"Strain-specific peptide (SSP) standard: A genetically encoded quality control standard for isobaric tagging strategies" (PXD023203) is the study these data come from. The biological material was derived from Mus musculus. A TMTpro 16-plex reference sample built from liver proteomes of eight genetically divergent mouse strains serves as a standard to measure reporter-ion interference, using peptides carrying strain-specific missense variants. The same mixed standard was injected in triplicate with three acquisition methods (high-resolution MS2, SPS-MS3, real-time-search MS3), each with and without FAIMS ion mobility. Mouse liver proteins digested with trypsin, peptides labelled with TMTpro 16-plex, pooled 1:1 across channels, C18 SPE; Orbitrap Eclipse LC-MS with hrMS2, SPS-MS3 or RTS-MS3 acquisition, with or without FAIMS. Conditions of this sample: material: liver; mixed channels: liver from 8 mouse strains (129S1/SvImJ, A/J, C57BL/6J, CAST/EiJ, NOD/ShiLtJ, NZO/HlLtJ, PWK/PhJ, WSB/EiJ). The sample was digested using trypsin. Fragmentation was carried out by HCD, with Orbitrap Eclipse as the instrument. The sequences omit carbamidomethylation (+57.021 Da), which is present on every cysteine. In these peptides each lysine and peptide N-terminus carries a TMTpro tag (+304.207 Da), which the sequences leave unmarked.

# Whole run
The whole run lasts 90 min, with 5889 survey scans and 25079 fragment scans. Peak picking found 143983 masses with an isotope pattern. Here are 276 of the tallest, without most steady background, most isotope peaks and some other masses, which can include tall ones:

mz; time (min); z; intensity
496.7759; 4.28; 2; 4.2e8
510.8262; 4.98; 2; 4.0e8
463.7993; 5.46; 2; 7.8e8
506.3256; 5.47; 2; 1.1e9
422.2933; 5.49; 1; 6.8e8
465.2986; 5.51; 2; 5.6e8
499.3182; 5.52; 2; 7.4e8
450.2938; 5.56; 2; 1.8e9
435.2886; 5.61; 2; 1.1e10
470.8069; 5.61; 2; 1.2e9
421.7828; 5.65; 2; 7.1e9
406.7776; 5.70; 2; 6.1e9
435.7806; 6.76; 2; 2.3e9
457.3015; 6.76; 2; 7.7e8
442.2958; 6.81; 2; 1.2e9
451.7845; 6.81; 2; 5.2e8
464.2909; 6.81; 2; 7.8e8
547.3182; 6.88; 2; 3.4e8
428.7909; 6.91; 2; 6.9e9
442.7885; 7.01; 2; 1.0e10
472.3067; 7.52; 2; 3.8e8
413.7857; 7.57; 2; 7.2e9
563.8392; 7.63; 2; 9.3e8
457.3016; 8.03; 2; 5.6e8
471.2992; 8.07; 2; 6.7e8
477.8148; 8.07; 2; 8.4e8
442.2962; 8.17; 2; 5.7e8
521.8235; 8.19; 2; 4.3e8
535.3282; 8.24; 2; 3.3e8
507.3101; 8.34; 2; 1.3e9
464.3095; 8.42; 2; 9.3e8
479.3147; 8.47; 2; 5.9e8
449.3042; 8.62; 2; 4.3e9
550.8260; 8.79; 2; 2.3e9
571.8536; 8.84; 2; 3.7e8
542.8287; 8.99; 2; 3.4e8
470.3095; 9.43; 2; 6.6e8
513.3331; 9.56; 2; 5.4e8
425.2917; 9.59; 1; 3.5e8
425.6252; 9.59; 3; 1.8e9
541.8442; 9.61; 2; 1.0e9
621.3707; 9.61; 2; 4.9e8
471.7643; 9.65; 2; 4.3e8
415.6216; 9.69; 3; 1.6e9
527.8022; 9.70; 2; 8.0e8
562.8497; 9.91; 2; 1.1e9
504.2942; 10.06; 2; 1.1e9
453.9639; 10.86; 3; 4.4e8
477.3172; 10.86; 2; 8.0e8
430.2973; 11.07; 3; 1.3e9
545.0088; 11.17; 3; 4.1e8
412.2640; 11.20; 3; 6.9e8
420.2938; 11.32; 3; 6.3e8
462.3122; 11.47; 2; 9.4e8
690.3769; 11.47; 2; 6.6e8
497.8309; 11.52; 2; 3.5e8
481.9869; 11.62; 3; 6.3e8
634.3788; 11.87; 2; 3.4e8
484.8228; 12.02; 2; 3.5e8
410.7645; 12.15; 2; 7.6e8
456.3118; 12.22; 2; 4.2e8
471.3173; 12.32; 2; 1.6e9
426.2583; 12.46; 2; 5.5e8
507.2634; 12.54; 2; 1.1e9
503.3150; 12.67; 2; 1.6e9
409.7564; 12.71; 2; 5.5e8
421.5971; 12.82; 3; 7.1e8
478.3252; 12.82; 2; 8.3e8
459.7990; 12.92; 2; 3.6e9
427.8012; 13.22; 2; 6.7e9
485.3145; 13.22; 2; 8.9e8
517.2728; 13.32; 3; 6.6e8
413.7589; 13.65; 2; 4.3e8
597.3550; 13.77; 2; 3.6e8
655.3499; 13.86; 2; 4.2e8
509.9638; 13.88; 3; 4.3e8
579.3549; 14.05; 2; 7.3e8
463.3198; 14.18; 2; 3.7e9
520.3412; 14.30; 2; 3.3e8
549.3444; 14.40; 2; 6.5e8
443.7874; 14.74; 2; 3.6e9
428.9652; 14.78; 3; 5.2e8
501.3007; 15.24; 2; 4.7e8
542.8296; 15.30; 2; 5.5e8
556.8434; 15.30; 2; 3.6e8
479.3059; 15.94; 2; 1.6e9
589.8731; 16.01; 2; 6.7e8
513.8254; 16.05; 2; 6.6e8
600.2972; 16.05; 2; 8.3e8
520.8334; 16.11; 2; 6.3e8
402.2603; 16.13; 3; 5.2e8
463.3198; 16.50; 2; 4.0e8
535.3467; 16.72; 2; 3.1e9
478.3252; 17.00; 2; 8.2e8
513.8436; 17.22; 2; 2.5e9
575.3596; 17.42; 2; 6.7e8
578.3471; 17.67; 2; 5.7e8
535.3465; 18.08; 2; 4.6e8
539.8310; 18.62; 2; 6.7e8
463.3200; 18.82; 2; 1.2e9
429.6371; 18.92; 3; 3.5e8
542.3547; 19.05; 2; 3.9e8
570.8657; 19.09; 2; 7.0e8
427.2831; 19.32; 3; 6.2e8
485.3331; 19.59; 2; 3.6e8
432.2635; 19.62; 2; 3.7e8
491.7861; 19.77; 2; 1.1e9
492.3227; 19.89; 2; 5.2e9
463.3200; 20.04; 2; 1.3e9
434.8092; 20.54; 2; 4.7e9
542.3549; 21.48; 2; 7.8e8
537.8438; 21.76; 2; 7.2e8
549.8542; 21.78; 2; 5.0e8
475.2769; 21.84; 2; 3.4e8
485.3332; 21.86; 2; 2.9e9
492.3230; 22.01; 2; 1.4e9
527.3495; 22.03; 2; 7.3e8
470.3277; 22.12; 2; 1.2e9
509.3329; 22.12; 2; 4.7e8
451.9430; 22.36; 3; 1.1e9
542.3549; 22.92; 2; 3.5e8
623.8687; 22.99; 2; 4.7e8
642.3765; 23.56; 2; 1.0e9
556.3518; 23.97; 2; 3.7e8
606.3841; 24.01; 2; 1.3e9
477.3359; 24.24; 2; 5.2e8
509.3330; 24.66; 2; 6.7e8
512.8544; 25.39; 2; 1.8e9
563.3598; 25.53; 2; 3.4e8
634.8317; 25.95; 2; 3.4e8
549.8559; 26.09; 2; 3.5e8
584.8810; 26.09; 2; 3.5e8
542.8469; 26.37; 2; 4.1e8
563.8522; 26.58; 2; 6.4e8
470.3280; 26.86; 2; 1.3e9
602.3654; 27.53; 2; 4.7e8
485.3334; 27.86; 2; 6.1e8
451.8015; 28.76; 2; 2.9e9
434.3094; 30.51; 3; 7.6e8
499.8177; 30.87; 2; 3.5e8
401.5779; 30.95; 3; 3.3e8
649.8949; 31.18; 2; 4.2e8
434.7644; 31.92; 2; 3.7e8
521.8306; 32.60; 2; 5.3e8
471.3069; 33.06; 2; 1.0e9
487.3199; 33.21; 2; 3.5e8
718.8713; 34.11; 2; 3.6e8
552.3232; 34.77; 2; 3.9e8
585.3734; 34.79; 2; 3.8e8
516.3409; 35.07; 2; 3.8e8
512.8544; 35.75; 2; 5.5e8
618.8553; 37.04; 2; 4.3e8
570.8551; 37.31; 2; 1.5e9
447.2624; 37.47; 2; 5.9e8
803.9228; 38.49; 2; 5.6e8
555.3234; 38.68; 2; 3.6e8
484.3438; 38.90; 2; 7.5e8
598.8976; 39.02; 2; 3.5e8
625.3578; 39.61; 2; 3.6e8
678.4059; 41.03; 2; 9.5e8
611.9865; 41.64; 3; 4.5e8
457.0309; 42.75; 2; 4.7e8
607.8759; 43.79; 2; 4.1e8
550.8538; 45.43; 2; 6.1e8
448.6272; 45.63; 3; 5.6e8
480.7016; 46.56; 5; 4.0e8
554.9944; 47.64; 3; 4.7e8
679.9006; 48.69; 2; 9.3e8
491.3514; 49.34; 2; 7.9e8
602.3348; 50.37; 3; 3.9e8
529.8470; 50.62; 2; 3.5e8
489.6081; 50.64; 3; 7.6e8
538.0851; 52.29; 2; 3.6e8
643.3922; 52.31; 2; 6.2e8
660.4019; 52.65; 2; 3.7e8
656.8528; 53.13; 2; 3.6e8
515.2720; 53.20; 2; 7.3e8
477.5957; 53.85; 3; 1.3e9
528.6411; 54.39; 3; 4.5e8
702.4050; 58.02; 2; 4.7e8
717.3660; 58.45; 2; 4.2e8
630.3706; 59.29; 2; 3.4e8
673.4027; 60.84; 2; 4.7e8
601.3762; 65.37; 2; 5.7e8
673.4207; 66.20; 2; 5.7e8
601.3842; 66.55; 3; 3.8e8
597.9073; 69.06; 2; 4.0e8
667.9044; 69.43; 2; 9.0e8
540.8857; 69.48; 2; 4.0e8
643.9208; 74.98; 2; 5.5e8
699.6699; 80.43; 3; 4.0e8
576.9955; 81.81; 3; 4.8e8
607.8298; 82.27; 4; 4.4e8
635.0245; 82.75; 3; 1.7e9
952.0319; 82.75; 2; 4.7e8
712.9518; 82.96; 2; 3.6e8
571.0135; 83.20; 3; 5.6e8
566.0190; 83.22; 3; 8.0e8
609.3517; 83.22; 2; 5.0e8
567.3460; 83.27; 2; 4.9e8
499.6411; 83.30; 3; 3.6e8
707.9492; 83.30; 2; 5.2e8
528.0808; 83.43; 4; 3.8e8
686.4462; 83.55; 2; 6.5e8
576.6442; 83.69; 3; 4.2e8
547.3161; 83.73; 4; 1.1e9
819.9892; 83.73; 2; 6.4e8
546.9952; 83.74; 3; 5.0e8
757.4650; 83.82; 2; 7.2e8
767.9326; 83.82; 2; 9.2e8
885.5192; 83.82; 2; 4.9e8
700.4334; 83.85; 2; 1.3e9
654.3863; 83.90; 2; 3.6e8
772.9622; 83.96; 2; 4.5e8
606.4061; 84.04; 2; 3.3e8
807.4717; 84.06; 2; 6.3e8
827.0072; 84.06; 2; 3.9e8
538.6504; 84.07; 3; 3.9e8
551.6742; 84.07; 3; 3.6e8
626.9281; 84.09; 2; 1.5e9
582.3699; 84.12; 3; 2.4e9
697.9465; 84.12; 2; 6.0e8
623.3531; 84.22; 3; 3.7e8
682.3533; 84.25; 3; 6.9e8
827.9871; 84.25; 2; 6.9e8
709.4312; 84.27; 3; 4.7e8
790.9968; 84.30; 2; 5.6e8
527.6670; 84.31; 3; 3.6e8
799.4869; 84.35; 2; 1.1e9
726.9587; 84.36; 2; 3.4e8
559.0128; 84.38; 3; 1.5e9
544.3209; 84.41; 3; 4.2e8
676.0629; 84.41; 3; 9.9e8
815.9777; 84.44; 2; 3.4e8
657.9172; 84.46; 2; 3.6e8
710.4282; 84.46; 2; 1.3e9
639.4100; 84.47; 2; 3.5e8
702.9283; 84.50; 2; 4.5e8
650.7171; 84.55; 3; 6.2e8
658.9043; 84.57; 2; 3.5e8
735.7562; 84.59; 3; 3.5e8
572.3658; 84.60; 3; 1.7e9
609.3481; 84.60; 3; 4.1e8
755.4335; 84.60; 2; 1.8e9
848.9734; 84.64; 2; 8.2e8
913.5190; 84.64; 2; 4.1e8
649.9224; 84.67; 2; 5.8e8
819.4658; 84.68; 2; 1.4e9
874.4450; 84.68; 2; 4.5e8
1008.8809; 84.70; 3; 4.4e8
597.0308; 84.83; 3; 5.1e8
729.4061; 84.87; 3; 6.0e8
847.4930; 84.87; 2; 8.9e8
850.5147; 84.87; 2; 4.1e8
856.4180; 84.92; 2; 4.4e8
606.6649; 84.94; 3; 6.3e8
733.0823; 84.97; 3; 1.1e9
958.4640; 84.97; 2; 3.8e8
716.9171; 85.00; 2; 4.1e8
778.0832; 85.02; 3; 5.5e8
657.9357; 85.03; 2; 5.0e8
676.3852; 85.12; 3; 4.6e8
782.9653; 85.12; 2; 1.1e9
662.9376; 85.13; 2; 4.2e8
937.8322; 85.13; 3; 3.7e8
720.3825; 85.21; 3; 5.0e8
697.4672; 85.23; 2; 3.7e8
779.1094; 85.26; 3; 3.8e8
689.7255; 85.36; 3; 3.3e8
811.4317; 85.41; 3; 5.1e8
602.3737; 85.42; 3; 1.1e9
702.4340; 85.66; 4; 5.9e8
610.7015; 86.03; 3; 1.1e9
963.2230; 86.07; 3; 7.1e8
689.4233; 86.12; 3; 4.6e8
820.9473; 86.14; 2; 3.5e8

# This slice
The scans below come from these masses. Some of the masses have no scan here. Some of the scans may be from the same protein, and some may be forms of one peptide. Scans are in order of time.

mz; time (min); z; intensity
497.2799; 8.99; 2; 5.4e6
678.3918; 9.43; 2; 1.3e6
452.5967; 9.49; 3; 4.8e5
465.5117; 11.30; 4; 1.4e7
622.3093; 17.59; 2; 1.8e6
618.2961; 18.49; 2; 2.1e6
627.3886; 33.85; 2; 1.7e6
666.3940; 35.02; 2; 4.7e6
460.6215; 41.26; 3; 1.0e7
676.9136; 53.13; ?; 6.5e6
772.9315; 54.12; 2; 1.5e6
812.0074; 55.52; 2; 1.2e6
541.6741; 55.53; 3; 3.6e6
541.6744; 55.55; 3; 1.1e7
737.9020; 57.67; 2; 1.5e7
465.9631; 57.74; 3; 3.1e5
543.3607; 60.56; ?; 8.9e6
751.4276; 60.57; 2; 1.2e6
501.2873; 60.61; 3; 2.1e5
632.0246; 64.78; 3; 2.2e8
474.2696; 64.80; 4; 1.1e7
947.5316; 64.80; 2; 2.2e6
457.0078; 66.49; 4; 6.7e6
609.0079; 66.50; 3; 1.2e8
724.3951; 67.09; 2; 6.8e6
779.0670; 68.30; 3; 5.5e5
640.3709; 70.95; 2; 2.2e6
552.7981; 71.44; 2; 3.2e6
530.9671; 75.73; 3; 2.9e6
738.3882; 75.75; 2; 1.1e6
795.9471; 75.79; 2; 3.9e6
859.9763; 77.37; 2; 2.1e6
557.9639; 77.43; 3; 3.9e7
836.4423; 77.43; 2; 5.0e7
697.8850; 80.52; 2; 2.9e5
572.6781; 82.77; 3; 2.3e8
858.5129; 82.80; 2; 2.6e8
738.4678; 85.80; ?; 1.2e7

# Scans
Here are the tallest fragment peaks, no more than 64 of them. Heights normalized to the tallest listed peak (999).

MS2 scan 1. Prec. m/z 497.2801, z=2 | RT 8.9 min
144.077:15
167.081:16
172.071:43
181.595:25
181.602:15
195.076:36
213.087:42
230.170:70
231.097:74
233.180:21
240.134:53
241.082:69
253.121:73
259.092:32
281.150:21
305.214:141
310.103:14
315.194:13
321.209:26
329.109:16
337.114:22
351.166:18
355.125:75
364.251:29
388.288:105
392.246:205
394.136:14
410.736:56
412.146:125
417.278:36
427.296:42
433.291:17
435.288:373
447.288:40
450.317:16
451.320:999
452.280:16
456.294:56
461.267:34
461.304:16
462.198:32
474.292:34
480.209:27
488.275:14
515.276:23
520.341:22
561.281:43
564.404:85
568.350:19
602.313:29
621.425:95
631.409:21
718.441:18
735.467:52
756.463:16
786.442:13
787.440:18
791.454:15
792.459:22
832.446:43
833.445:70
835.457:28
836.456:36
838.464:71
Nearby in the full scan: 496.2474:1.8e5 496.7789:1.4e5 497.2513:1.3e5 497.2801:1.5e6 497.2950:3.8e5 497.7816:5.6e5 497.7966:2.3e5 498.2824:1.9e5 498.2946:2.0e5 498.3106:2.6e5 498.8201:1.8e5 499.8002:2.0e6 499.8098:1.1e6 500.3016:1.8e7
Top candidate: no peptide assigned

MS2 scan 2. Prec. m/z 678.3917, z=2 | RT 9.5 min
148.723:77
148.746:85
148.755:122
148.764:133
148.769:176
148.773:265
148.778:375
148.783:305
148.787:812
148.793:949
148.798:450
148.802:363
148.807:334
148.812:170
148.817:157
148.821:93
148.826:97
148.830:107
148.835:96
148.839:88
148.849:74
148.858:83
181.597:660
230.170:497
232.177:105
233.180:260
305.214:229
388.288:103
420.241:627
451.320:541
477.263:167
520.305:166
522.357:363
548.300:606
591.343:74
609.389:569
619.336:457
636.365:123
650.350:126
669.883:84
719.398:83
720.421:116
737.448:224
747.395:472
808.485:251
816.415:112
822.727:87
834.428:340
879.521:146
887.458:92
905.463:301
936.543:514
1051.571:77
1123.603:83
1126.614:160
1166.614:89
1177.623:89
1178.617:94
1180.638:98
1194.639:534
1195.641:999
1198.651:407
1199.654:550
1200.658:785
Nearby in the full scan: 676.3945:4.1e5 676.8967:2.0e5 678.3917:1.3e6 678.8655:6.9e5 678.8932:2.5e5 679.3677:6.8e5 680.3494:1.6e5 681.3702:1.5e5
Top candidate: DGAAQSAK
Probability correct: 99%
Annotated peaks:
| m/z | ion |
|---|---|
| 451.32 | y1+ |
| 522.36 | y2+ |
| 609.39 | y3+ |
| 737.45 | y4+ |
| 808.49 | y5+ |
| 879.52 | y6+ |
| 936.54 | y7+ |
| 420.24 | b1+ |
| 477.26 | b2+ |
| 548.30 | b3+ |
| 619.34 | b4+ |
| 747.40 | b5+ |
| 834.43 | b6+ |
| 905.46 | b7+ |
| 720.42 | y4-NH3+ |
| 816.42 | b6-H2O+ |
| 887.46 | b7-H2O+ |
| 520.31 | a3+ |
| 591.34 | a4+ |
| 719.40 | a5+ |
| 669.88 | p-NH3++ |
| 305.21 | tag ion |

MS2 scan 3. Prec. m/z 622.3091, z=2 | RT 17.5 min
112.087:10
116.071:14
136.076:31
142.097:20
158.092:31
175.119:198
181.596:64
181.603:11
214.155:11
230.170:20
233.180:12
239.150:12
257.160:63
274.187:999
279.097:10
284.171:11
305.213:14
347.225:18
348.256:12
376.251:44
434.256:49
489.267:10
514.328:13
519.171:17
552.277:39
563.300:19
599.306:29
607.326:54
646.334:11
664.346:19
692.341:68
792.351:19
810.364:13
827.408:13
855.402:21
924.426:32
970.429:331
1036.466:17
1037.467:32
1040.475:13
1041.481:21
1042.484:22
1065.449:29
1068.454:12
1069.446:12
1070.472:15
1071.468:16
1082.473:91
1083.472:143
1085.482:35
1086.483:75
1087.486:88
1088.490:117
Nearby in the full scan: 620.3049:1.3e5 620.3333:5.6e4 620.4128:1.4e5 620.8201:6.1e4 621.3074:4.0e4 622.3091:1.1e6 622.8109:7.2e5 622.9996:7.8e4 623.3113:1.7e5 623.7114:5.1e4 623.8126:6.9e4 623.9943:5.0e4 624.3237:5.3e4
Top candidate: ET(fo)EYDVR
Probability correct: 90%
Annotated peaks:
| m/z | ion |
|---|---|
| 175.12 | y1+ |
| 274.19 | y2+ |
| 552.28 | y4+ |
| 810.36 | y6+ |
| 434.26 | b1+ |
| 563.30 | b2+ |
| 692.34 | b3+ |
| 855.40 | b4+ |
| 970.43 | b5+ |
| 158.09 | y1-NH3+ |
| 257.16 | y2-NH3+ |
| 792.35 | y6-H2O+ |
| 664.35 | a3+ |
| 827.41 | a4+ |
| 279.10 | int YD |
| 112.09 | immonium R-NH3 |
| 136.08 | immonium Y |
| 305.21 | tag ion |

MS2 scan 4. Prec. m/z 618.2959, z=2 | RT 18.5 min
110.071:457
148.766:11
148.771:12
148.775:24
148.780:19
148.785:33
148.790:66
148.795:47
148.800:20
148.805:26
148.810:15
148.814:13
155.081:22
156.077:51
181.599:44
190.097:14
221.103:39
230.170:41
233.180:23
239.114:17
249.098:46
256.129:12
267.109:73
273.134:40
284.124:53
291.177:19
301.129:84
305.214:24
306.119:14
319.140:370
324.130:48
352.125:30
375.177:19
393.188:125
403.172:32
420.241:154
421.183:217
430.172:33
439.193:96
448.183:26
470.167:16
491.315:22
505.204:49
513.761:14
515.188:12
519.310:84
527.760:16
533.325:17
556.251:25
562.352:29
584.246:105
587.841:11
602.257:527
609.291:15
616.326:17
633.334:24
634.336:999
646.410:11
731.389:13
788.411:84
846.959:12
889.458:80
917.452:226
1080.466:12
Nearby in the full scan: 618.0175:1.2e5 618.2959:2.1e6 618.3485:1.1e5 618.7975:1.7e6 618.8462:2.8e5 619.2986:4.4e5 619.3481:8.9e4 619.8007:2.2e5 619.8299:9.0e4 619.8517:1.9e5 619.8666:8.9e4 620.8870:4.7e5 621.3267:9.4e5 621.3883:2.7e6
Top candidate: DVDPGEHY
Probability correct: 99%
Annotated peaks:
| m/z | ion |
|---|---|
| 319.14 | y2+ |
| 448.18 | y3+ |
| 505.20 | y4+ |
| 602.26 | y5+ |
| 420.24 | b1+ |
| 519.31 | b2+ |
| 634.34 | b3+ |
| 731.39 | b4+ |
| 788.41 | b5+ |
| 917.45 | b6+ |
| 527.76 | b7++ |
| 301.13 | y2-H2O+ |
| 430.17 | y3-H2O+ |
| 584.25 | y5-H2O+ |
| 616.33 | b3-H2O+ |
| 491.32 | a2+ |
| 889.46 | a6+ |
| 609.29 | p-H2O++ |
| 155.08 | int PG |
| 239.11 | int EH-CO |
| 249.10 | int EH-H2O |
| 267.11 | int EH |
| 284.12 | int PGE |
| 306.12 | int GEH-H2O |
| 324.13 | int GEH |
| 421.18 | int PGEH |
| 110.07 | immonium H |
| 305.21 | tag ion |

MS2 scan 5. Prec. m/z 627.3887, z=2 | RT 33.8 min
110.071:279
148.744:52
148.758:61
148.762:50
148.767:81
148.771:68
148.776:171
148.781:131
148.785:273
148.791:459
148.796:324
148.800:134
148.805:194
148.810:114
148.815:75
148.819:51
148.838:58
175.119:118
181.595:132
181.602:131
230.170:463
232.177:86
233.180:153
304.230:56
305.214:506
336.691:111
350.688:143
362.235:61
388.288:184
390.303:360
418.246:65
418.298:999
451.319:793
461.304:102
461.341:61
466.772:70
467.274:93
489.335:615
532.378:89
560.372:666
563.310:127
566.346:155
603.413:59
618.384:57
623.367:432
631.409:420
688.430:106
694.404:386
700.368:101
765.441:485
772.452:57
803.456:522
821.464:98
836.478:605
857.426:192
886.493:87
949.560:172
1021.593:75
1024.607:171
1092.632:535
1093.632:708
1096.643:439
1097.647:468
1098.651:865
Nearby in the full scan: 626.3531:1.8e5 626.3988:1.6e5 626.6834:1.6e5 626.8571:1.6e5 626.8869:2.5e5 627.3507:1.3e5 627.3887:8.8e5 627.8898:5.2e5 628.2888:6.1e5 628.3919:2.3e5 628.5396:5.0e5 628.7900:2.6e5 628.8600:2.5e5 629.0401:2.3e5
Top candidate: LAAAGDK
Probability correct: 99%
Annotated peaks:
| m/z | ion |
|---|---|
| 451.32 | y1+ |
| 566.35 | y2+ |
| 623.37 | y3+ |
| 694.40 | y4+ |
| 765.44 | y5+ |
| 836.48 | y6+ |
| 418.30 | b1+ |
| 489.34 | b2+ |
| 560.37 | b3+ |
| 631.41 | b4+ |
| 688.43 | b5+ |
| 803.46 | b6+ |
| 390.30 | a1+ |
| 461.34 | a2+ |
| 532.38 | a3+ |
| 603.41 | a4+ |
| 618.38 | p-H2O++ |
| 305.21 | tag ion |

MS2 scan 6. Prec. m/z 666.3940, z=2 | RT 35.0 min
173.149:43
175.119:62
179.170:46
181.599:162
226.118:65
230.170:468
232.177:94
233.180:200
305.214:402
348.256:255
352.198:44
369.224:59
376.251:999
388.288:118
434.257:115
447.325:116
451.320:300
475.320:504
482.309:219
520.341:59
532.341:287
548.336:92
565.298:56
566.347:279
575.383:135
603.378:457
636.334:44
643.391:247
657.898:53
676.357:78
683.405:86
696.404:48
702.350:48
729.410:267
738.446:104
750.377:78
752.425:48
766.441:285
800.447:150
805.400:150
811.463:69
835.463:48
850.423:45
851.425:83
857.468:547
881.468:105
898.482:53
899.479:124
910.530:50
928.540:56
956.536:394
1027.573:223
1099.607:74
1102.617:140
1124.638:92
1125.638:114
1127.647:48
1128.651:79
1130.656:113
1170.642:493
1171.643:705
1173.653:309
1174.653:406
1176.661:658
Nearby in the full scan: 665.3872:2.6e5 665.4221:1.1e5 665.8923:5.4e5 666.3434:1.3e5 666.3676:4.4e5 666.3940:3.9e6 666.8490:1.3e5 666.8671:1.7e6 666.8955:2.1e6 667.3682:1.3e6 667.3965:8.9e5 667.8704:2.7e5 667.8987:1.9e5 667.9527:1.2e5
Top candidate: AVGAYS(fo)K
Probability correct: 90%
Annotated peaks:
| m/z | ion |
|---|---|
| 451.32 | y1+ |
| 566.35 | y2+ |
| 729.41 | y3+ |
| 800.45 | y4+ |
| 857.47 | y5+ |
| 956.54 | y6+ |
| 376.25 | b1+ |
| 475.32 | b2+ |
| 532.34 | b3+ |
| 603.38 | b4+ |
| 766.44 | b5+ |
| 881.47 | b6+ |
| 548.34 | y2-H2O+ |
| 348.26 | a1+ |
| 447.33 | a2+ |
| 575.38 | a4+ |
| 738.45 | a5+ |
| 305.21 | tag ion |

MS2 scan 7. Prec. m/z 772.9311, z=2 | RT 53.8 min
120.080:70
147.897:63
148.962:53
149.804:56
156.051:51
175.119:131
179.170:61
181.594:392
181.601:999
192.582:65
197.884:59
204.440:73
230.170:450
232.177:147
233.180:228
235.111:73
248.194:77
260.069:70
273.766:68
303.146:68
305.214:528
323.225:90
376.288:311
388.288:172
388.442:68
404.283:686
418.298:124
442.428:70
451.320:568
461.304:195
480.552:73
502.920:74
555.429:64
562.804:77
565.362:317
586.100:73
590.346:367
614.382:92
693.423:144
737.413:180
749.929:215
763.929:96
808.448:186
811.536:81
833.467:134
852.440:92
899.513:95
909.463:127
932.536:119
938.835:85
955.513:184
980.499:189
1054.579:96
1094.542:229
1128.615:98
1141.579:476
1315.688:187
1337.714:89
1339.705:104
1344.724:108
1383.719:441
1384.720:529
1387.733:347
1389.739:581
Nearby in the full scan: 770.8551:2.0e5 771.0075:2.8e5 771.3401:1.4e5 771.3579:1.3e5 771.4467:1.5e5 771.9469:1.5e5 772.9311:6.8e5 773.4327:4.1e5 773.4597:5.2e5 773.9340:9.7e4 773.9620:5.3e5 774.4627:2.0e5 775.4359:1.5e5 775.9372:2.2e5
Top candidate: VGEFS(fo)GANK
Probability correct: 90%
Annotated peaks:
| m/z | ion |
|---|---|
| 451.32 | y1+ |
| 565.36 | y2+ |
| 693.42 | y4+ |
| 808.45 | y5+ |
| 955.51 | y6+ |
| 1141.58 | y8+ |
| 404.28 | b1+ |
| 461.30 | b2+ |
| 590.35 | b3+ |
| 737.41 | b4+ |
| 852.44 | b5+ |
| 909.46 | b6+ |
| 980.50 | b7+ |
| 1094.54 | b8+ |
| 376.29 | a1+ |
| 763.93 | p-H2O++ |
| 120.08 | immonium F |
| 305.21 | tag ion |

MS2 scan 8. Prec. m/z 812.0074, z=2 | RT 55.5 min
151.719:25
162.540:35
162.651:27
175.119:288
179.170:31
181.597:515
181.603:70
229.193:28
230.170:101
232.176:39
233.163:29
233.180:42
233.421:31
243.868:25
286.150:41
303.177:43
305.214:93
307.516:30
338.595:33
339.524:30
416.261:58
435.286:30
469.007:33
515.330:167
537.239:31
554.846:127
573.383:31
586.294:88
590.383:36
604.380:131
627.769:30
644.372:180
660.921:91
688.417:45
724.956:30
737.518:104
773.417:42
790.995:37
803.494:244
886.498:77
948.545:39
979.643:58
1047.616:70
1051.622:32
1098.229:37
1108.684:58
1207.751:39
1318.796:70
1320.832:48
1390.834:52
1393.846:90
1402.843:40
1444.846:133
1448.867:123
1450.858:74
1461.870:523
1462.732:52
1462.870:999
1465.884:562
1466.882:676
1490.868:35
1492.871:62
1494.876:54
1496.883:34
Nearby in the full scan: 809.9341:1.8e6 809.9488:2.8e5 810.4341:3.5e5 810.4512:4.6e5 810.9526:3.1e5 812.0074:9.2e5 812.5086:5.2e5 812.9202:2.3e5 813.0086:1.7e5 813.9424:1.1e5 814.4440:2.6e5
Top candidate: KIEEVIQR
Probability correct: 99%
Annotated peaks:
| m/z | ion |
|---|---|
| 175.12 | y1+ |
| 303.18 | y2+ |
| 416.26 | y3+ |
| 515.33 | y4+ |
| 644.37 | y5+ |
| 773.42 | y6+ |
| 886.50 | y7+ |
| 737.52 | b1+ |
| 979.64 | b3+ |
| 1108.68 | b4+ |
| 554.85 | b4++ |
| 1207.75 | b5+ |
| 604.38 | b5++ |
| 1320.83 | b6+ |
| 660.92 | b6++ |
| 724.96 | b7++ |
| 286.15 | y2-NH3+ |
| 803.49 | p-NH3++ |
| 305.21 | tag ion |

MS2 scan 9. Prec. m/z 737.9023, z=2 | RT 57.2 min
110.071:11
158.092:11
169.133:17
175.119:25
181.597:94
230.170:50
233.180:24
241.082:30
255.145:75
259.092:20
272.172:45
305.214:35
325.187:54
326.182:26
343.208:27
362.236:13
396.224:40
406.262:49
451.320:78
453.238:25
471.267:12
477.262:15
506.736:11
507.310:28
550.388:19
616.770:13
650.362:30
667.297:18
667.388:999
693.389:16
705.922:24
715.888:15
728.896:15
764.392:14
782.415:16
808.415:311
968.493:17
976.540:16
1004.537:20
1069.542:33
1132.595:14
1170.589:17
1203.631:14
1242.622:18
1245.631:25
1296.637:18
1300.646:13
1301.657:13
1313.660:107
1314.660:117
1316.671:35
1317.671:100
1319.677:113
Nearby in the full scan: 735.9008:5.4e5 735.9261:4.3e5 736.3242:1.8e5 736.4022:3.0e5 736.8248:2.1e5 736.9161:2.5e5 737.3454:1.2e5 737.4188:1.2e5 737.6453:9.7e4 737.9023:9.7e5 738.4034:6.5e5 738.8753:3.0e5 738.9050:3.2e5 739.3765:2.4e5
Top candidate: TTWDPVQAPR
Probability correct: 99%
Annotated peaks:
| m/z | ion |
|---|---|
| 175.12 | y1+ |
| 272.17 | y2+ |
| 343.21 | y3+ |
| 471.27 | y4+ |
| 667.39 | y6+ |
| 782.42 | y7+ |
| 968.49 | y8+ |
| 1069.54 | y9+ |
| 406.26 | b1+ |
| 507.31 | b2+ |
| 693.39 | b3+ |
| 808.42 | b4+ |
| 1004.54 | b6+ |
| 1132.60 | b7+ |
| 1203.63 | b8+ |
| 158.09 | y1-NH3+ |
| 255.15 | y2-NH3+ |
| 326.18 | y3-NH3+ |
| 650.36 | y6-NH3+ |
| 976.54 | a6+ |
| 728.90 | p-H2O++ |
| 325.19 | int PVQ |
| 396.22 | int PVQA |
| 305.21 | tag ion |

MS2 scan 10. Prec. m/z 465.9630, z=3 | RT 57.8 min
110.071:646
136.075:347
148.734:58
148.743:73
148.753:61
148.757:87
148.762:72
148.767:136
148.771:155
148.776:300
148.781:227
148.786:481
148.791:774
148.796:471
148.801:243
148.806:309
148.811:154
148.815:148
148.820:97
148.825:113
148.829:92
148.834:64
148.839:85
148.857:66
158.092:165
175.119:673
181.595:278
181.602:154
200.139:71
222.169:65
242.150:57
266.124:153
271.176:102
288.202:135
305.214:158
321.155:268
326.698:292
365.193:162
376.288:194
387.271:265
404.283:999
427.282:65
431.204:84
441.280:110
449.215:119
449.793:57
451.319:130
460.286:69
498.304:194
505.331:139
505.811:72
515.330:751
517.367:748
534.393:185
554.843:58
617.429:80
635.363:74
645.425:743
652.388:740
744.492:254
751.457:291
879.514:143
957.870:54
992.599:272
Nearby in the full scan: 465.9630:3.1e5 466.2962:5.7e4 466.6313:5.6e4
Top candidate: VLQVHQVLR
Probability correct: 99%
Annotated peaks:
| m/z | ion |
|---|---|
| 175.12 | y1+ |
| 288.20 | y2+ |
| 387.27 | y3+ |
| 515.33 | y4+ |
| 652.39 | y5+ |
| 326.70 | y5++ |
| 751.46 | y6+ |
| 879.51 | y7+ |
| 992.60 | y8+ |
| 404.28 | b1+ |
| 517.37 | b2+ |
| 645.43 | b3+ |
| 744.49 | b4+ |
| 441.28 | b5++ |
| 554.84 | b7++ |
| 158.09 | y1-NH3+ |
| 271.18 | y2-NH3+ |
| 498.30 | y4-NH3+ |
| 635.36 | y5-NH3+ |
| 376.29 | a1+ |
| 617.43 | a3+ |
| 460.29 | p-NH3+++ |
| 242.15 | int LQ |
| 266.12 | int HQ |
| 365.19 | int QVH |
| 110.07 | immonium H |
| 305.21 | tag ion |

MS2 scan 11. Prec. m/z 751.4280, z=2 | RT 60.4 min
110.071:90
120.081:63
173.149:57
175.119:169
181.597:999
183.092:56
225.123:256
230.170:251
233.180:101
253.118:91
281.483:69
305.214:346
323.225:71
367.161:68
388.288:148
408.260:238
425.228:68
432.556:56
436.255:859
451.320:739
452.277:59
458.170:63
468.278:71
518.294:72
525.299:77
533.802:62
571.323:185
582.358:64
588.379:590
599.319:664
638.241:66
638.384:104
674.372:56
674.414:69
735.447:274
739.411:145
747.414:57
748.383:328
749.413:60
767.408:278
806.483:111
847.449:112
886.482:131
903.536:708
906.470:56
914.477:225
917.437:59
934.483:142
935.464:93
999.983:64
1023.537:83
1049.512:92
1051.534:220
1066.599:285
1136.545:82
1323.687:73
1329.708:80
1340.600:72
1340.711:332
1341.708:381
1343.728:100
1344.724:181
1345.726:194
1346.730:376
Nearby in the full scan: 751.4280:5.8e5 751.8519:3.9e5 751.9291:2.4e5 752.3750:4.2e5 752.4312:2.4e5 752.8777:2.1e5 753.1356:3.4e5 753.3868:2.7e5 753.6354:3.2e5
Top candidate: MYPAFHK
Probability correct: 99%
Annotated peaks:
| m/z | ion |
|---|---|
| 451.32 | y1+ |
| 588.38 | y2+ |
| 735.45 | y3+ |
| 806.48 | y4+ |
| 903.54 | y5+ |
| 452.28 | y5++ |
| 1066.60 | y6+ |
| 533.80 | y6++ |
| 436.26 | b1+ |
| 599.32 | b2+ |
| 767.41 | b4+ |
| 914.48 | b5+ |
| 1051.53 | b6+ |
| 408.26 | a1+ |
| 571.32 | a2+ |
| 739.41 | a4+ |
| 886.48 | a5+ |
| 1023.54 | a6+ |
| 110.07 | immonium H |
| 120.08 | immonium F |
| 305.21 | tag ion |

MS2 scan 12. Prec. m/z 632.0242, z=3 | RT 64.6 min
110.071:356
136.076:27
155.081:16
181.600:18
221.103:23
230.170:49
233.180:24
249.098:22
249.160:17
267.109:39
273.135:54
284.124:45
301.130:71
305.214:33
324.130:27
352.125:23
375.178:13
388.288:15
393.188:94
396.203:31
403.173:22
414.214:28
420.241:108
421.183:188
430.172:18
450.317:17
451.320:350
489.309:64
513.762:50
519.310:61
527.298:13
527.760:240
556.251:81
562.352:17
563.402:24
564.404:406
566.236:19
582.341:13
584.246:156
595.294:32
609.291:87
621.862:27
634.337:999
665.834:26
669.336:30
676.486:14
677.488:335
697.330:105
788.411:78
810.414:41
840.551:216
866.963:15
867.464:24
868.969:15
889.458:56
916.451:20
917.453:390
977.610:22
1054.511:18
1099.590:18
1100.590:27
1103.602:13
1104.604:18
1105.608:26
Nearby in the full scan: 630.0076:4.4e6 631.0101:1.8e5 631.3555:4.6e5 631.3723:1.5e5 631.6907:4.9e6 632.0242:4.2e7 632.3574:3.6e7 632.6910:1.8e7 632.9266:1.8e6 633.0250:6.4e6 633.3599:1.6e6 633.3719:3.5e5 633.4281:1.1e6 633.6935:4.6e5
Compared with scan 4, the neutral mass is about 658.47 Da heavier. Recurring here: scan 4's b1+, b2+, b3+, b5+, b6+ and b7++. Moved by the same mass: scan 4's y2+ to 977.61 (y5+ here).
Top candidate: DVDPGEHYIIK
Probability correct: 99%
Annotated peaks:
| m/z | ion |
|---|---|
| 451.32 | y1+ |
| 564.40 | y2+ |
| 677.49 | y3+ |
| 840.55 | y4+ |
| 977.61 | y5+ |
| 489.31 | y5++ |
| 582.34 | y7++ |
| 420.24 | b1+ |
| 519.31 | b2+ |
| 634.34 | b3+ |
| 788.41 | b5+ |
| 917.45 | b6+ |
| 1054.51 | b7+ |
| 527.76 | b7++ |
| 609.29 | b8++ |
| 665.83 | b9++ |
| 621.86 | y8-H2O++ |
| 889.46 | a6+ |
| 155.08 | int PG |
| 249.10 | int EH-H2O |
| 267.11 | int EH |
| 273.14 | int HY-CO |
| 284.12 | int PGE |
| 301.13 | int HY |
| 324.13 | int GEH |
| 414.21 | int HYI |
| 421.18 | int PGEH |
| 430.17 | int EHY |
| 527.30 | int HYII |
| 584.25 | int PGEHY |
| 697.33 | int PGEHYI |
| 110.07 | immonium H |
| 136.08 | immonium Y |
| 305.21 | tag ion |

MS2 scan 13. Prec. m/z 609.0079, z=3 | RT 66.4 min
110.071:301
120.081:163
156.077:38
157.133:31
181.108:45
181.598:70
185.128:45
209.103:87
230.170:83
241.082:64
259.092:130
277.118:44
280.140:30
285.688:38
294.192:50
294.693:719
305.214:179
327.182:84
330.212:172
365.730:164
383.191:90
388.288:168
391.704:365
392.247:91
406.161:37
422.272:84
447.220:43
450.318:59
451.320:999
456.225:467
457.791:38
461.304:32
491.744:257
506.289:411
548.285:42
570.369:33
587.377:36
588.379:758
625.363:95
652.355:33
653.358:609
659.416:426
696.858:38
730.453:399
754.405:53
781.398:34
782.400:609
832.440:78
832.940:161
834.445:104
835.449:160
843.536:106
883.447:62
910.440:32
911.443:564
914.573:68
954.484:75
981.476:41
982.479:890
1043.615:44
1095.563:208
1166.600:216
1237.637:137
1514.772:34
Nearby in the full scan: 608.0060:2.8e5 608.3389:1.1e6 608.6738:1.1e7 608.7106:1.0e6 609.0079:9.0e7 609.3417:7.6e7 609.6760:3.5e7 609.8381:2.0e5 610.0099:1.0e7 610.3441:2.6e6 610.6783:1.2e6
Top candidate: SNFEEALAAHK
Probability correct: 99%
Annotated peaks:
| m/z | ion |
|---|---|
| 451.32 | y1+ |
| 588.38 | y2+ |
| 294.69 | y2++ |
| 659.42 | y3+ |
| 330.21 | y3++ |
| 730.45 | y4+ |
| 365.73 | y4++ |
| 843.54 | y5+ |
| 422.27 | y5++ |
| 914.57 | y6+ |
| 457.79 | y6++ |
| 1043.62 | y7+ |
| 392.25 | b1+ |
| 506.29 | b2+ |
| 653.36 | b3+ |
| 782.40 | b4+ |
| 911.44 | b5+ |
| 982.48 | b6+ |
| 1095.56 | b7+ |
| 1166.60 | b8+ |
| 1237.64 | b9+ |
| 570.37 | y2-H2O+ |
| 625.36 | a3+ |
| 754.41 | a4+ |
| 883.45 | a5+ |
| 954.48 | a6+ |
| 157.13 | int AL-CO |
| 181.11 | int AH-CO |
| 185.13 | int AL |
| 209.10 | int AH |
| 241.08 | int EE-H2O |
| 259.09 | int EE |
| 277.12 | int FE |
| 280.14 | int AAH |
| 406.16 | int FEE |
| 110.07 | immonium H |
| 120.08 | immonium F |
| 305.21 | tag ion |

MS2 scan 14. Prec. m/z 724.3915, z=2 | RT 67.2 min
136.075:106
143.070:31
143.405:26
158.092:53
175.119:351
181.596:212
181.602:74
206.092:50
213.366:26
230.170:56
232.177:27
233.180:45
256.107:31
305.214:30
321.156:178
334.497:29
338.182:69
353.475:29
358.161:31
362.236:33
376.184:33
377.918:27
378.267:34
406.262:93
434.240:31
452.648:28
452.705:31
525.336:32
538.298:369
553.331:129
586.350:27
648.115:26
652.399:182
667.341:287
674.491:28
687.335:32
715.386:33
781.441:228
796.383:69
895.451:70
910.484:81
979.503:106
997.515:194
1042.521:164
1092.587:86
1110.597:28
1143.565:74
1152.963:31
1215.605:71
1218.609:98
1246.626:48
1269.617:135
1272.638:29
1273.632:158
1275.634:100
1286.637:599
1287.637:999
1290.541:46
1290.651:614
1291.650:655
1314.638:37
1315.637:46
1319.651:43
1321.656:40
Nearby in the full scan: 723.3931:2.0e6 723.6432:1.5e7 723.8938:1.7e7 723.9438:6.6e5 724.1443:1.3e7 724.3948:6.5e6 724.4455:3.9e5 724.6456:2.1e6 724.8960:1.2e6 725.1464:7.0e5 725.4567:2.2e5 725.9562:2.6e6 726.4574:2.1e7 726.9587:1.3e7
Top candidate: TFVEESIYR
Probability correct: 99%
Annotated peaks:
| m/z | ion |
|---|---|
| 175.12 | y1+ |
| 338.18 | y2+ |
| 538.30 | y4+ |
| 667.34 | y5+ |
| 796.38 | y6+ |
| 895.45 | y7+ |
| 1042.52 | y8+ |
| 406.26 | b1+ |
| 553.33 | b2+ |
| 652.40 | b3+ |
| 781.44 | b4+ |
| 910.48 | b5+ |
| 997.52 | b6+ |
| 1110.60 | b7+ |
| 158.09 | y1-NH3+ |
| 321.16 | y2-NH3+ |
| 434.24 | y3-NH3+ |
| 979.50 | b6-H2O+ |
| 1092.59 | b7-H2O+ |
| 378.27 | a1+ |
| 525.34 | a2+ |
| 715.39 | p-H2O++ |
| 358.16 | int VEE |
| 376.18 | int FVE |
| 136.08 | immonium Y |
| 305.21 | tag ion |

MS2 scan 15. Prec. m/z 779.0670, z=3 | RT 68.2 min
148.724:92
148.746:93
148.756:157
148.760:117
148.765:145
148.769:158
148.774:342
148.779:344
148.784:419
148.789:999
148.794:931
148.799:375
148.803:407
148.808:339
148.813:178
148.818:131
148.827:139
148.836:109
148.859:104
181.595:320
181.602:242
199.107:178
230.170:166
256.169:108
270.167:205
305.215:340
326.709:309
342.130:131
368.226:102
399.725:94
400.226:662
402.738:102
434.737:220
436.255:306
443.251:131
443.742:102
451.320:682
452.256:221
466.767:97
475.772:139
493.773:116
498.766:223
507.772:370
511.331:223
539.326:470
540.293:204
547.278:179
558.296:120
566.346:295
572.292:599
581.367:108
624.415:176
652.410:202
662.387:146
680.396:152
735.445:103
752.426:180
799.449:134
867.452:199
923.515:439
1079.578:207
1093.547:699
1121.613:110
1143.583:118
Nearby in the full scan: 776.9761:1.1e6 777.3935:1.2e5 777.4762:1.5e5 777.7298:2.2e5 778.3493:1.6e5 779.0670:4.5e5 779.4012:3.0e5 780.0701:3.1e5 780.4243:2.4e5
Top candidate: PHLM(ox)SQEVPEDWDK
Probability correct: 99%
Annotated peaks:
| m/z | ion |
|---|---|
| 451.32 | y1+ |
| 566.35 | y2+ |
| 752.43 | y3+ |
| 867.45 | y4+ |
| 1093.55 | y6+ |
| 547.28 | y6++ |
| 539.33 | b2+ |
| 270.17 | b2++ |
| 652.41 | b3+ |
| 326.71 | b3++ |
| 799.45 | b4+ |
| 400.23 | b4++ |
| 443.74 | b5++ |
| 507.77 | b6++ |
| 1143.58 | b7+ |
| 572.29 | b7++ |
| 735.45 | b4-CH4SO+ |
| 434.74 | b5-H2O++ |
| 1079.58 | b7-CH4SO+ |
| 511.33 | a2+ |
| 624.42 | a3+ |
| 342.13 | int PED |
| 305.22 | tag ion |

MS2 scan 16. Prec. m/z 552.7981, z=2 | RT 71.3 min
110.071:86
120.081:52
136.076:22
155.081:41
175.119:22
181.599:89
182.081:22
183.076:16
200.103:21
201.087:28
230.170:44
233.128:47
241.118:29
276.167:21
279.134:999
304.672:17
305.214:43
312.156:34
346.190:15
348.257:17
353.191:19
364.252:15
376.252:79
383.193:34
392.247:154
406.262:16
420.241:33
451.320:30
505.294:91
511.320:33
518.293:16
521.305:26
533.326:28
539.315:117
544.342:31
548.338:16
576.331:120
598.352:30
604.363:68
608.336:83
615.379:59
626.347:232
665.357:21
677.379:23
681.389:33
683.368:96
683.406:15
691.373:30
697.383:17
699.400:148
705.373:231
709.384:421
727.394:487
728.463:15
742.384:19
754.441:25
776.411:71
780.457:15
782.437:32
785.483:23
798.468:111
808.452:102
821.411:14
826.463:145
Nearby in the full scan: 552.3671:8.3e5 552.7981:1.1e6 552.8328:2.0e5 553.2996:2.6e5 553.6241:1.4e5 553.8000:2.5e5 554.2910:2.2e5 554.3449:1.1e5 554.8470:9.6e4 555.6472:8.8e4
Top candidate: SFSTVPY
Probability correct: 99%
Annotated peaks:
| m/z | ion |
|---|---|
| 182.08 | y1+ |
| 279.13 | y2+ |
| 392.25 | b1+ |
| 539.32 | b2+ |
| 626.35 | b3+ |
| 727.39 | b4+ |
| 826.46 | b5+ |
| 521.31 | b2-H2O+ |
| 608.34 | b3-H2O+ |
| 709.38 | b4-H2O+ |
| 808.45 | b5-H2O+ |
| 364.25 | a1+ |
| 511.32 | a2+ |
| 598.35 | a3+ |
| 699.40 | a4+ |
| 798.47 | a5+ |
| 120.08 | immonium F |
| 136.08 | immonium Y |
| 305.21 | tag ion |

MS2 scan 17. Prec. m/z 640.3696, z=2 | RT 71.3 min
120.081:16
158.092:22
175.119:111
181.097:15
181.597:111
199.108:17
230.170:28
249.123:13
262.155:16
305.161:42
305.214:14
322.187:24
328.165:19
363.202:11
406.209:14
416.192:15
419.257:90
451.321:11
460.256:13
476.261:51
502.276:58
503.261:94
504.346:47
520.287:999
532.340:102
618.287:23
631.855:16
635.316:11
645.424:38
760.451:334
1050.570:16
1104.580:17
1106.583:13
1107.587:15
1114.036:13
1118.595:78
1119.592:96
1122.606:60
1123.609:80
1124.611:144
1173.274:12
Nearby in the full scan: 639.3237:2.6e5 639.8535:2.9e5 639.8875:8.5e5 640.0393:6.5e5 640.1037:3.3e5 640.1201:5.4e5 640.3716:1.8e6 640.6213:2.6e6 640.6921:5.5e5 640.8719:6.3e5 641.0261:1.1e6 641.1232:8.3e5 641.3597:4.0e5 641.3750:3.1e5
Top candidate: NIIDPTFR
Probability correct: 99%
Annotated peaks:
| m/z | ion |
|---|---|
| 175.12 | y1+ |
| 322.19 | y2+ |
| 520.29 | y4+ |
| 635.32 | y5+ |
| 419.26 | b1+ |
| 532.34 | b2+ |
| 645.42 | b3+ |
| 760.45 | b4+ |
| 158.09 | y1-NH3+ |
| 305.16 | y2-NH3+ |
| 406.21 | y3-NH3+ |
| 502.28 | y4-H2O+ |
| 503.26 | y4-NH3+ |
| 618.29 | y5-NH3+ |
| 504.35 | a2+ |
| 631.86 | p-NH3++ |
| 181.10 | int PT-H2O |
| 199.11 | int PT |
| 249.12 | int TF |
| 120.08 | immonium F |
| 305.21 | tag ion |

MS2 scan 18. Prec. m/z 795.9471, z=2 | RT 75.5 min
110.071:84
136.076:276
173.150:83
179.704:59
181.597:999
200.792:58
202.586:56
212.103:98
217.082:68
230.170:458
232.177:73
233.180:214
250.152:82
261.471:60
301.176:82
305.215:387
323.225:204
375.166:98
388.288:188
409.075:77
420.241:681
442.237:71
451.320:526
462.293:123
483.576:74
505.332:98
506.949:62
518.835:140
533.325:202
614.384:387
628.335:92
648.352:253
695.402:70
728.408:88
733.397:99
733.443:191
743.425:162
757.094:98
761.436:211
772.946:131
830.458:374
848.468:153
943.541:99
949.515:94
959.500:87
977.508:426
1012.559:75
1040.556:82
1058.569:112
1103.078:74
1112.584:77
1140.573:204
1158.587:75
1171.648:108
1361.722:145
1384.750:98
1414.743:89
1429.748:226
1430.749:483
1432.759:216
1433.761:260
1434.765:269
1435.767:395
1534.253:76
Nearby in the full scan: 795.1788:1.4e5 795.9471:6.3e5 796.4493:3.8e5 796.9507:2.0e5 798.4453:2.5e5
Top candidate: DIS(fo)LSEYK
Probability correct: 90%
Annotated peaks:
| m/z | ion |
|---|---|
| 451.32 | y1+ |
| 614.38 | y2+ |
| 743.43 | y3+ |
| 830.46 | y4+ |
| 943.54 | y5+ |
| 1058.57 | y6+ |
| 1171.65 | y7+ |
| 420.24 | b1+ |
| 533.33 | b2+ |
| 648.35 | b3+ |
| 761.44 | b4+ |
| 848.47 | b5+ |
| 977.51 | b6+ |
| 1140.57 | b7+ |
| 1040.56 | y6-H2O+ |
| 959.50 | b6-H2O+ |
| 505.33 | a2+ |
| 733.44 | a4+ |
| 949.52 | a6+ |
| 1112.58 | a7+ |
| 136.08 | immonium Y |
| 305.22 | tag ion |

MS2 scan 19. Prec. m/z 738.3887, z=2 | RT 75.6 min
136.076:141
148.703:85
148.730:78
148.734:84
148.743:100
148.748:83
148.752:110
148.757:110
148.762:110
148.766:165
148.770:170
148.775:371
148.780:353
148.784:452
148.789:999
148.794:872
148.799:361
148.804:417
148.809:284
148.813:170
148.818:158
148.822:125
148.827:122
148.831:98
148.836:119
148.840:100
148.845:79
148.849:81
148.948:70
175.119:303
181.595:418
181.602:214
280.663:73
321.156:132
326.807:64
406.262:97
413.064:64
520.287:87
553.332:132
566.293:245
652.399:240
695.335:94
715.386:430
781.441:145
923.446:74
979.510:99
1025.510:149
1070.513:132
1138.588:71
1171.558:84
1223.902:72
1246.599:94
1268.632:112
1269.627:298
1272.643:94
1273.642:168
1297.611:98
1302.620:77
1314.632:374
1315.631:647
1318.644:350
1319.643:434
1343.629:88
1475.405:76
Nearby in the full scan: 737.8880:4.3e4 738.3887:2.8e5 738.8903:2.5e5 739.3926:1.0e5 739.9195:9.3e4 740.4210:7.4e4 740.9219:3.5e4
Against scan 14, this peptide measures about 27.99 Da heavier. Recurring here: scan 14's b1+, b2+, b3+, b4+ and y1+. Moved by the same mass: scan 14's b6+ to 1025.51, b7+ to 1138.59, y4+ to 566.29, y5+ to 695.34, y7+ to 923.45.
Top candidate: TFVEES(fo)IYR
Probability correct: 90%
Annotated peaks:
| m/z | ion |
|---|---|
| 175.12 | y1+ |
| 566.29 | y4+ |
| 695.34 | y5+ |
| 923.45 | y7+ |
| 1070.51 | y8+ |
| 406.26 | b1+ |
| 553.33 | b2+ |
| 652.40 | b3+ |
| 781.44 | b4+ |
| 1025.51 | b6+ |
| 1138.59 | b7+ |
| 321.16 | y2-NH3+ |
| 136.08 | immonium Y |

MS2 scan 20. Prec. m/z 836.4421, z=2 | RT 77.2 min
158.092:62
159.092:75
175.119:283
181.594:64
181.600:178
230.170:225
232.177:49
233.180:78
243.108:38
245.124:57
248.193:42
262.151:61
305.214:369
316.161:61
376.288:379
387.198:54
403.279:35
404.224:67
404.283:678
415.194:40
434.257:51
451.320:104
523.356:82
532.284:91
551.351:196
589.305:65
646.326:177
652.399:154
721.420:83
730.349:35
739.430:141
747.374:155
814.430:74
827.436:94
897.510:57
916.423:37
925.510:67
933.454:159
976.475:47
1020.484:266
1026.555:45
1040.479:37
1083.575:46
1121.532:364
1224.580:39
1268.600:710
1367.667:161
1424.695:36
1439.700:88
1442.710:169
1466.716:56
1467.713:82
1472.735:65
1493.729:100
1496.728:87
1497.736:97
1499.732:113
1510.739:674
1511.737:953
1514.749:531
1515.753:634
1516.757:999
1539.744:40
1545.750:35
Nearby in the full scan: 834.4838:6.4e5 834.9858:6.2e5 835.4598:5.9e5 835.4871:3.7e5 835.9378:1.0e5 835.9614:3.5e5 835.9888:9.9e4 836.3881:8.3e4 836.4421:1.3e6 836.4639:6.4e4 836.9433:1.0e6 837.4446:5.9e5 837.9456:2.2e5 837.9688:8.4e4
Top candidate: VFTSWTGGGAAASR
Probability correct: 99%
Annotated peaks:
| m/z | ion |
|---|---|
| 175.12 | y1+ |
| 262.15 | y2+ |
| 404.22 | y4+ |
| 532.28 | y6+ |
| 589.31 | y7+ |
| 646.33 | y8+ |
| 747.37 | y9+ |
| 933.45 | y10+ |
| 1020.48 | y11+ |
| 1121.53 | y12+ |
| 1268.60 | y13+ |
| 404.28 | b1+ |
| 551.35 | b2+ |
| 652.40 | b3+ |
| 739.43 | b4+ |
| 925.51 | b5+ |
| 1026.56 | b6+ |
| 1083.58 | b7+ |
| 158.09 | y1-NH3+ |
| 245.12 | y2-NH3+ |
| 316.16 | y3-NH3+ |
| 387.20 | y4-NH3+ |
| 730.35 | y9-NH3+ |
| 916.42 | y10-NH3+ |
| 721.42 | b4-H2O+ |
| 376.29 | a1+ |
| 523.36 | a2+ |
| 897.51 | a5+ |
| 827.44 | p-H2O++ |
| 243.11 | int GGGA |
| 159.09 | immonium W |
| 305.21 | tag ion |

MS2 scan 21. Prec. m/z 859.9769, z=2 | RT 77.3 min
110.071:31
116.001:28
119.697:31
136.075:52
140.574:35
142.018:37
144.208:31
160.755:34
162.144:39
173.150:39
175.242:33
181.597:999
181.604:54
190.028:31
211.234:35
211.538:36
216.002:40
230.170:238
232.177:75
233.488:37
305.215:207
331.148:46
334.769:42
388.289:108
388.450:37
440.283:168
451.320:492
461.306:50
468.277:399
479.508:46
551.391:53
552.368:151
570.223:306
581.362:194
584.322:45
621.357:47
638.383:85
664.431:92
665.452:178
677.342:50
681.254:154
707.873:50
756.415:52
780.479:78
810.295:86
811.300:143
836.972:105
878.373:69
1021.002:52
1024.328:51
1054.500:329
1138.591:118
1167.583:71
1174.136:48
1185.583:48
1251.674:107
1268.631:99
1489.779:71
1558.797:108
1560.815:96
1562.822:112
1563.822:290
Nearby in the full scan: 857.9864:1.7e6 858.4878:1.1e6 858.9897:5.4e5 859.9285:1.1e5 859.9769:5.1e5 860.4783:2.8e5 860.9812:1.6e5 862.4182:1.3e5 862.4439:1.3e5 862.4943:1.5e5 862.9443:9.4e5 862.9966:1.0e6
Top candidate: YLGGT(fo)DDLTK
Probability correct: 85%
Annotated peaks:
| m/z | ion |
|---|---|
| 451.32 | y1+ |
| 552.37 | y2+ |
| 665.45 | y3+ |
| 780.48 | y4+ |
| 1138.59 | y8+ |
| 1251.67 | y9+ |
| 468.28 | b1+ |
| 581.36 | b2+ |
| 638.38 | b3+ |
| 1054.50 | b7+ |
| 1167.58 | b8+ |
| 1268.63 | b9+ |
| 440.28 | a1+ |
| 136.08 | immonium Y |
| 305.22 | tag ion |

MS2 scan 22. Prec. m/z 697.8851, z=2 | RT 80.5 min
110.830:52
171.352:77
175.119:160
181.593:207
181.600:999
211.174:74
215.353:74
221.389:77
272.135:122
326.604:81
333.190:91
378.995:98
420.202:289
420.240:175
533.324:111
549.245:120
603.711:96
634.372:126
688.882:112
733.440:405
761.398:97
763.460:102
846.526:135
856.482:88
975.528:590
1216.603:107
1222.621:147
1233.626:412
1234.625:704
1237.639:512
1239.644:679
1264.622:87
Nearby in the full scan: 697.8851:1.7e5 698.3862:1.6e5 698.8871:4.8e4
Top candidate: DLTVLEMNR
Probability correct: 99%
Annotated peaks:
| m/z | ion |
|---|---|
| 175.12 | y1+ |
| 420.20 | y3+ |
| 549.25 | y4+ |
| 761.40 | y6+ |
| 975.53 | y8+ |
| 420.24 | b1+ |
| 533.32 | b2+ |
| 634.37 | b3+ |
| 733.44 | b4+ |
| 846.53 | b5+ |
| 272.14 | y2-NH3+ |
| 688.88 | p-H2O++ |

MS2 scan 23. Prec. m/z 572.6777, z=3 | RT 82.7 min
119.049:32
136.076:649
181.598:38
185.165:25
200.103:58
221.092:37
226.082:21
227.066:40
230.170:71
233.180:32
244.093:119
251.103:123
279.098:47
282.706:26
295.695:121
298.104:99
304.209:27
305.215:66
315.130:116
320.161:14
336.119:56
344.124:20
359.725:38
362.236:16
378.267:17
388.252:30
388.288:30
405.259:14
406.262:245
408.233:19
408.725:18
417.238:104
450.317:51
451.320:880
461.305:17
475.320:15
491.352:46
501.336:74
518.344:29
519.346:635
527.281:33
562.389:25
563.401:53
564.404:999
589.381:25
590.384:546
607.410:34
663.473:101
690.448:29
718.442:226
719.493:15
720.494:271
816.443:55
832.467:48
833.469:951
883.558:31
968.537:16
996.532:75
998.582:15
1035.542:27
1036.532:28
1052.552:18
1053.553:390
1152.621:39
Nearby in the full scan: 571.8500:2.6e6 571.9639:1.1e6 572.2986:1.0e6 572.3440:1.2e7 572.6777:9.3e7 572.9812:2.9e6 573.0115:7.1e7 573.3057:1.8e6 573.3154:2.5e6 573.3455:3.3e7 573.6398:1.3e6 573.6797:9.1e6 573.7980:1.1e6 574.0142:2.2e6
Top candidate: TIAQDYGVLK
Probability correct: 99%
Annotated peaks:
| m/z | ion |
|---|---|
| 451.32 | y1+ |
| 564.40 | y2+ |
| 282.71 | y2++ |
| 663.47 | y3+ |
| 720.49 | y4+ |
| 883.56 | y5+ |
| 998.58 | y6+ |
| 406.26 | b1+ |
| 519.35 | b2+ |
| 590.38 | b3+ |
| 718.44 | b4+ |
| 833.47 | b5+ |
| 996.53 | b6+ |
| 1053.55 | b7+ |
| 1152.62 | b8+ |
| 501.34 | b2-H2O+ |
| 816.44 | b5-NH3+ |
| 1035.54 | b7-H2O+ |
| 1036.53 | b7-NH3+ |
| 378.27 | a1+ |
| 491.35 | a2+ |
| 562.39 | a3+ |
| 690.45 | a4+ |
| 968.54 | a6+ |
| 200.10 | int AQ |
| 221.09 | int YG |
| 244.09 | int QD |
| 251.10 | int DY-CO |
| 279.10 | int DY |
| 315.13 | int AQD |
| 320.16 | int YGV |
| 336.12 | int DYG |
| 136.08 | immonium Y |
| 305.22 | tag ion |

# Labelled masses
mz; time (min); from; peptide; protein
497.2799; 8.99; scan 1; unassigned; -
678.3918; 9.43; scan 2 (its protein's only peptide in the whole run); DGAAQSAK; Rnf114 (rests on one peptide)
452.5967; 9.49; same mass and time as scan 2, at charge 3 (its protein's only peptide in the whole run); DGAAQSAK; Rnf114 (rests on one peptide)
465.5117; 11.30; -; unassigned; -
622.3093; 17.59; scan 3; ET(fo)EYDVR; Arg1
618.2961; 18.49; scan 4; DVDPGEHY; Arg1
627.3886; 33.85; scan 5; LAAAGDK; Txn
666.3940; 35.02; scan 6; AVGAYS(fo)K; Protease 1 (P15636) of Achromobacter lyticus, a contaminant
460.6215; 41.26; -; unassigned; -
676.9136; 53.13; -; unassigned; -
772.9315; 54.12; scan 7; VGEFS(fo)GANK; Txn
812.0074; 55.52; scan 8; KIEEVIQR; Aldh1b1
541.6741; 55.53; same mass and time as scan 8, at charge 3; KIEEVIQR; Aldh1b1
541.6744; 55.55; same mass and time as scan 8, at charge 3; KIEEVIQR; Aldh1b1
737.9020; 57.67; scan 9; TTWDPVQAPR; Cyp2d9
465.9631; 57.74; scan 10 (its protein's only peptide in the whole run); VLQVHQVLR; Ubac2 (rests on one peptide)
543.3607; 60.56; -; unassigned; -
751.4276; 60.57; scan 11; MYPAFHK; Gulo
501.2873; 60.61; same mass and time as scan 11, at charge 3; MYPAFHK; Gulo
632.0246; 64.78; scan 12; DVDPGEHYIIK; Arg1
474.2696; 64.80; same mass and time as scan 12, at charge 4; DVDPGEHYIIK; Arg1
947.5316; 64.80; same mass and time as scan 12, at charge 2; DVDPGEHYIIK; Arg1
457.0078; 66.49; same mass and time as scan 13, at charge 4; SNFEEALAAHK; P4hb
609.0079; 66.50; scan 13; SNFEEALAAHK; P4hb
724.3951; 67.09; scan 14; TFVEESIYR; Aldh1b1
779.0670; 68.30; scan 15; PHLM(ox)SQEVPEDWDK; P4hb
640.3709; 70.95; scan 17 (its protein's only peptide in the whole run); NIIDPTFR; Ctbs (rests on one peptide)
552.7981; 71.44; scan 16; SFSTVPY; Ces1d
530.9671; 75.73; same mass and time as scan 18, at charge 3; DIS(fo)LSEYK; Prdx1
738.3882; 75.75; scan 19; TFVEES(fo)IYR; Aldh1b1
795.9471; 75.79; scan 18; DIS(fo)LSEYK; Prdx1
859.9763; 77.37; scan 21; YLGGT(fo)DDLTK; Ces1d
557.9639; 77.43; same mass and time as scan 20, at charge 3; VFTSWTGGGAAASR; Protease 1 (P15636) of Achromobacter lyticus, a contaminant
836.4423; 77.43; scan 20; VFTSWTGGGAAASR; Protease 1 (P15636) of Achromobacter lyticus, a contaminant
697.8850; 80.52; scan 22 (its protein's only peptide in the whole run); DLTVLEMNR; Os9 (rests on one peptide)
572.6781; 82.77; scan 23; TIAQDYGVLK; Prdx1
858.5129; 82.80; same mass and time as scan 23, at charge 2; TIAQDYGVLK; Prdx1
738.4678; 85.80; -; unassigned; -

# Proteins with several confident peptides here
- Scans 3, 4 and 12: 3 peptides of Arginase-1 (Arg1, Q61176). These scans cover residues 42-48 and 181-191 of its 323 residues.
- Scans 5 and 7: 2 peptides of Thioredoxin (Txn, P10639). These scans cover residues 15-21 and 86-94 of its 105 residues.
- Scans 6 and 20: 2 peptides of Protease 1 (P15636, Achromobacter lyticus), a common contaminant. These scans cover residues 229-235 and 435-448 of its 653 residues.
- Scans 8, 14 and 19: 2 peptides of Aldehyde dehydrogenase X, mitochondrial (Aldh1b1, Q9CZS1). These scans cover residues 327-335 and 431-438 of its 519 residues.
- Scans 13 and 15: 2 peptides of Protein disulfide-isomerase (P4hb, P09103). These scans cover residues 34-44 and 355-368 of its 509 residues.
- Scans 16 and 21: 2 peptides of Carboxylesterase 1D (Ces1d, Q8VCT4). These scans cover residues 339-345 and 401-410 of its 565 residues.
- Scans 18 and 23: 2 peptides of Peroxiredoxin-1 (Prdx1, P35700). These scans cover residues 28-35 and 111-120 of its 199 residues.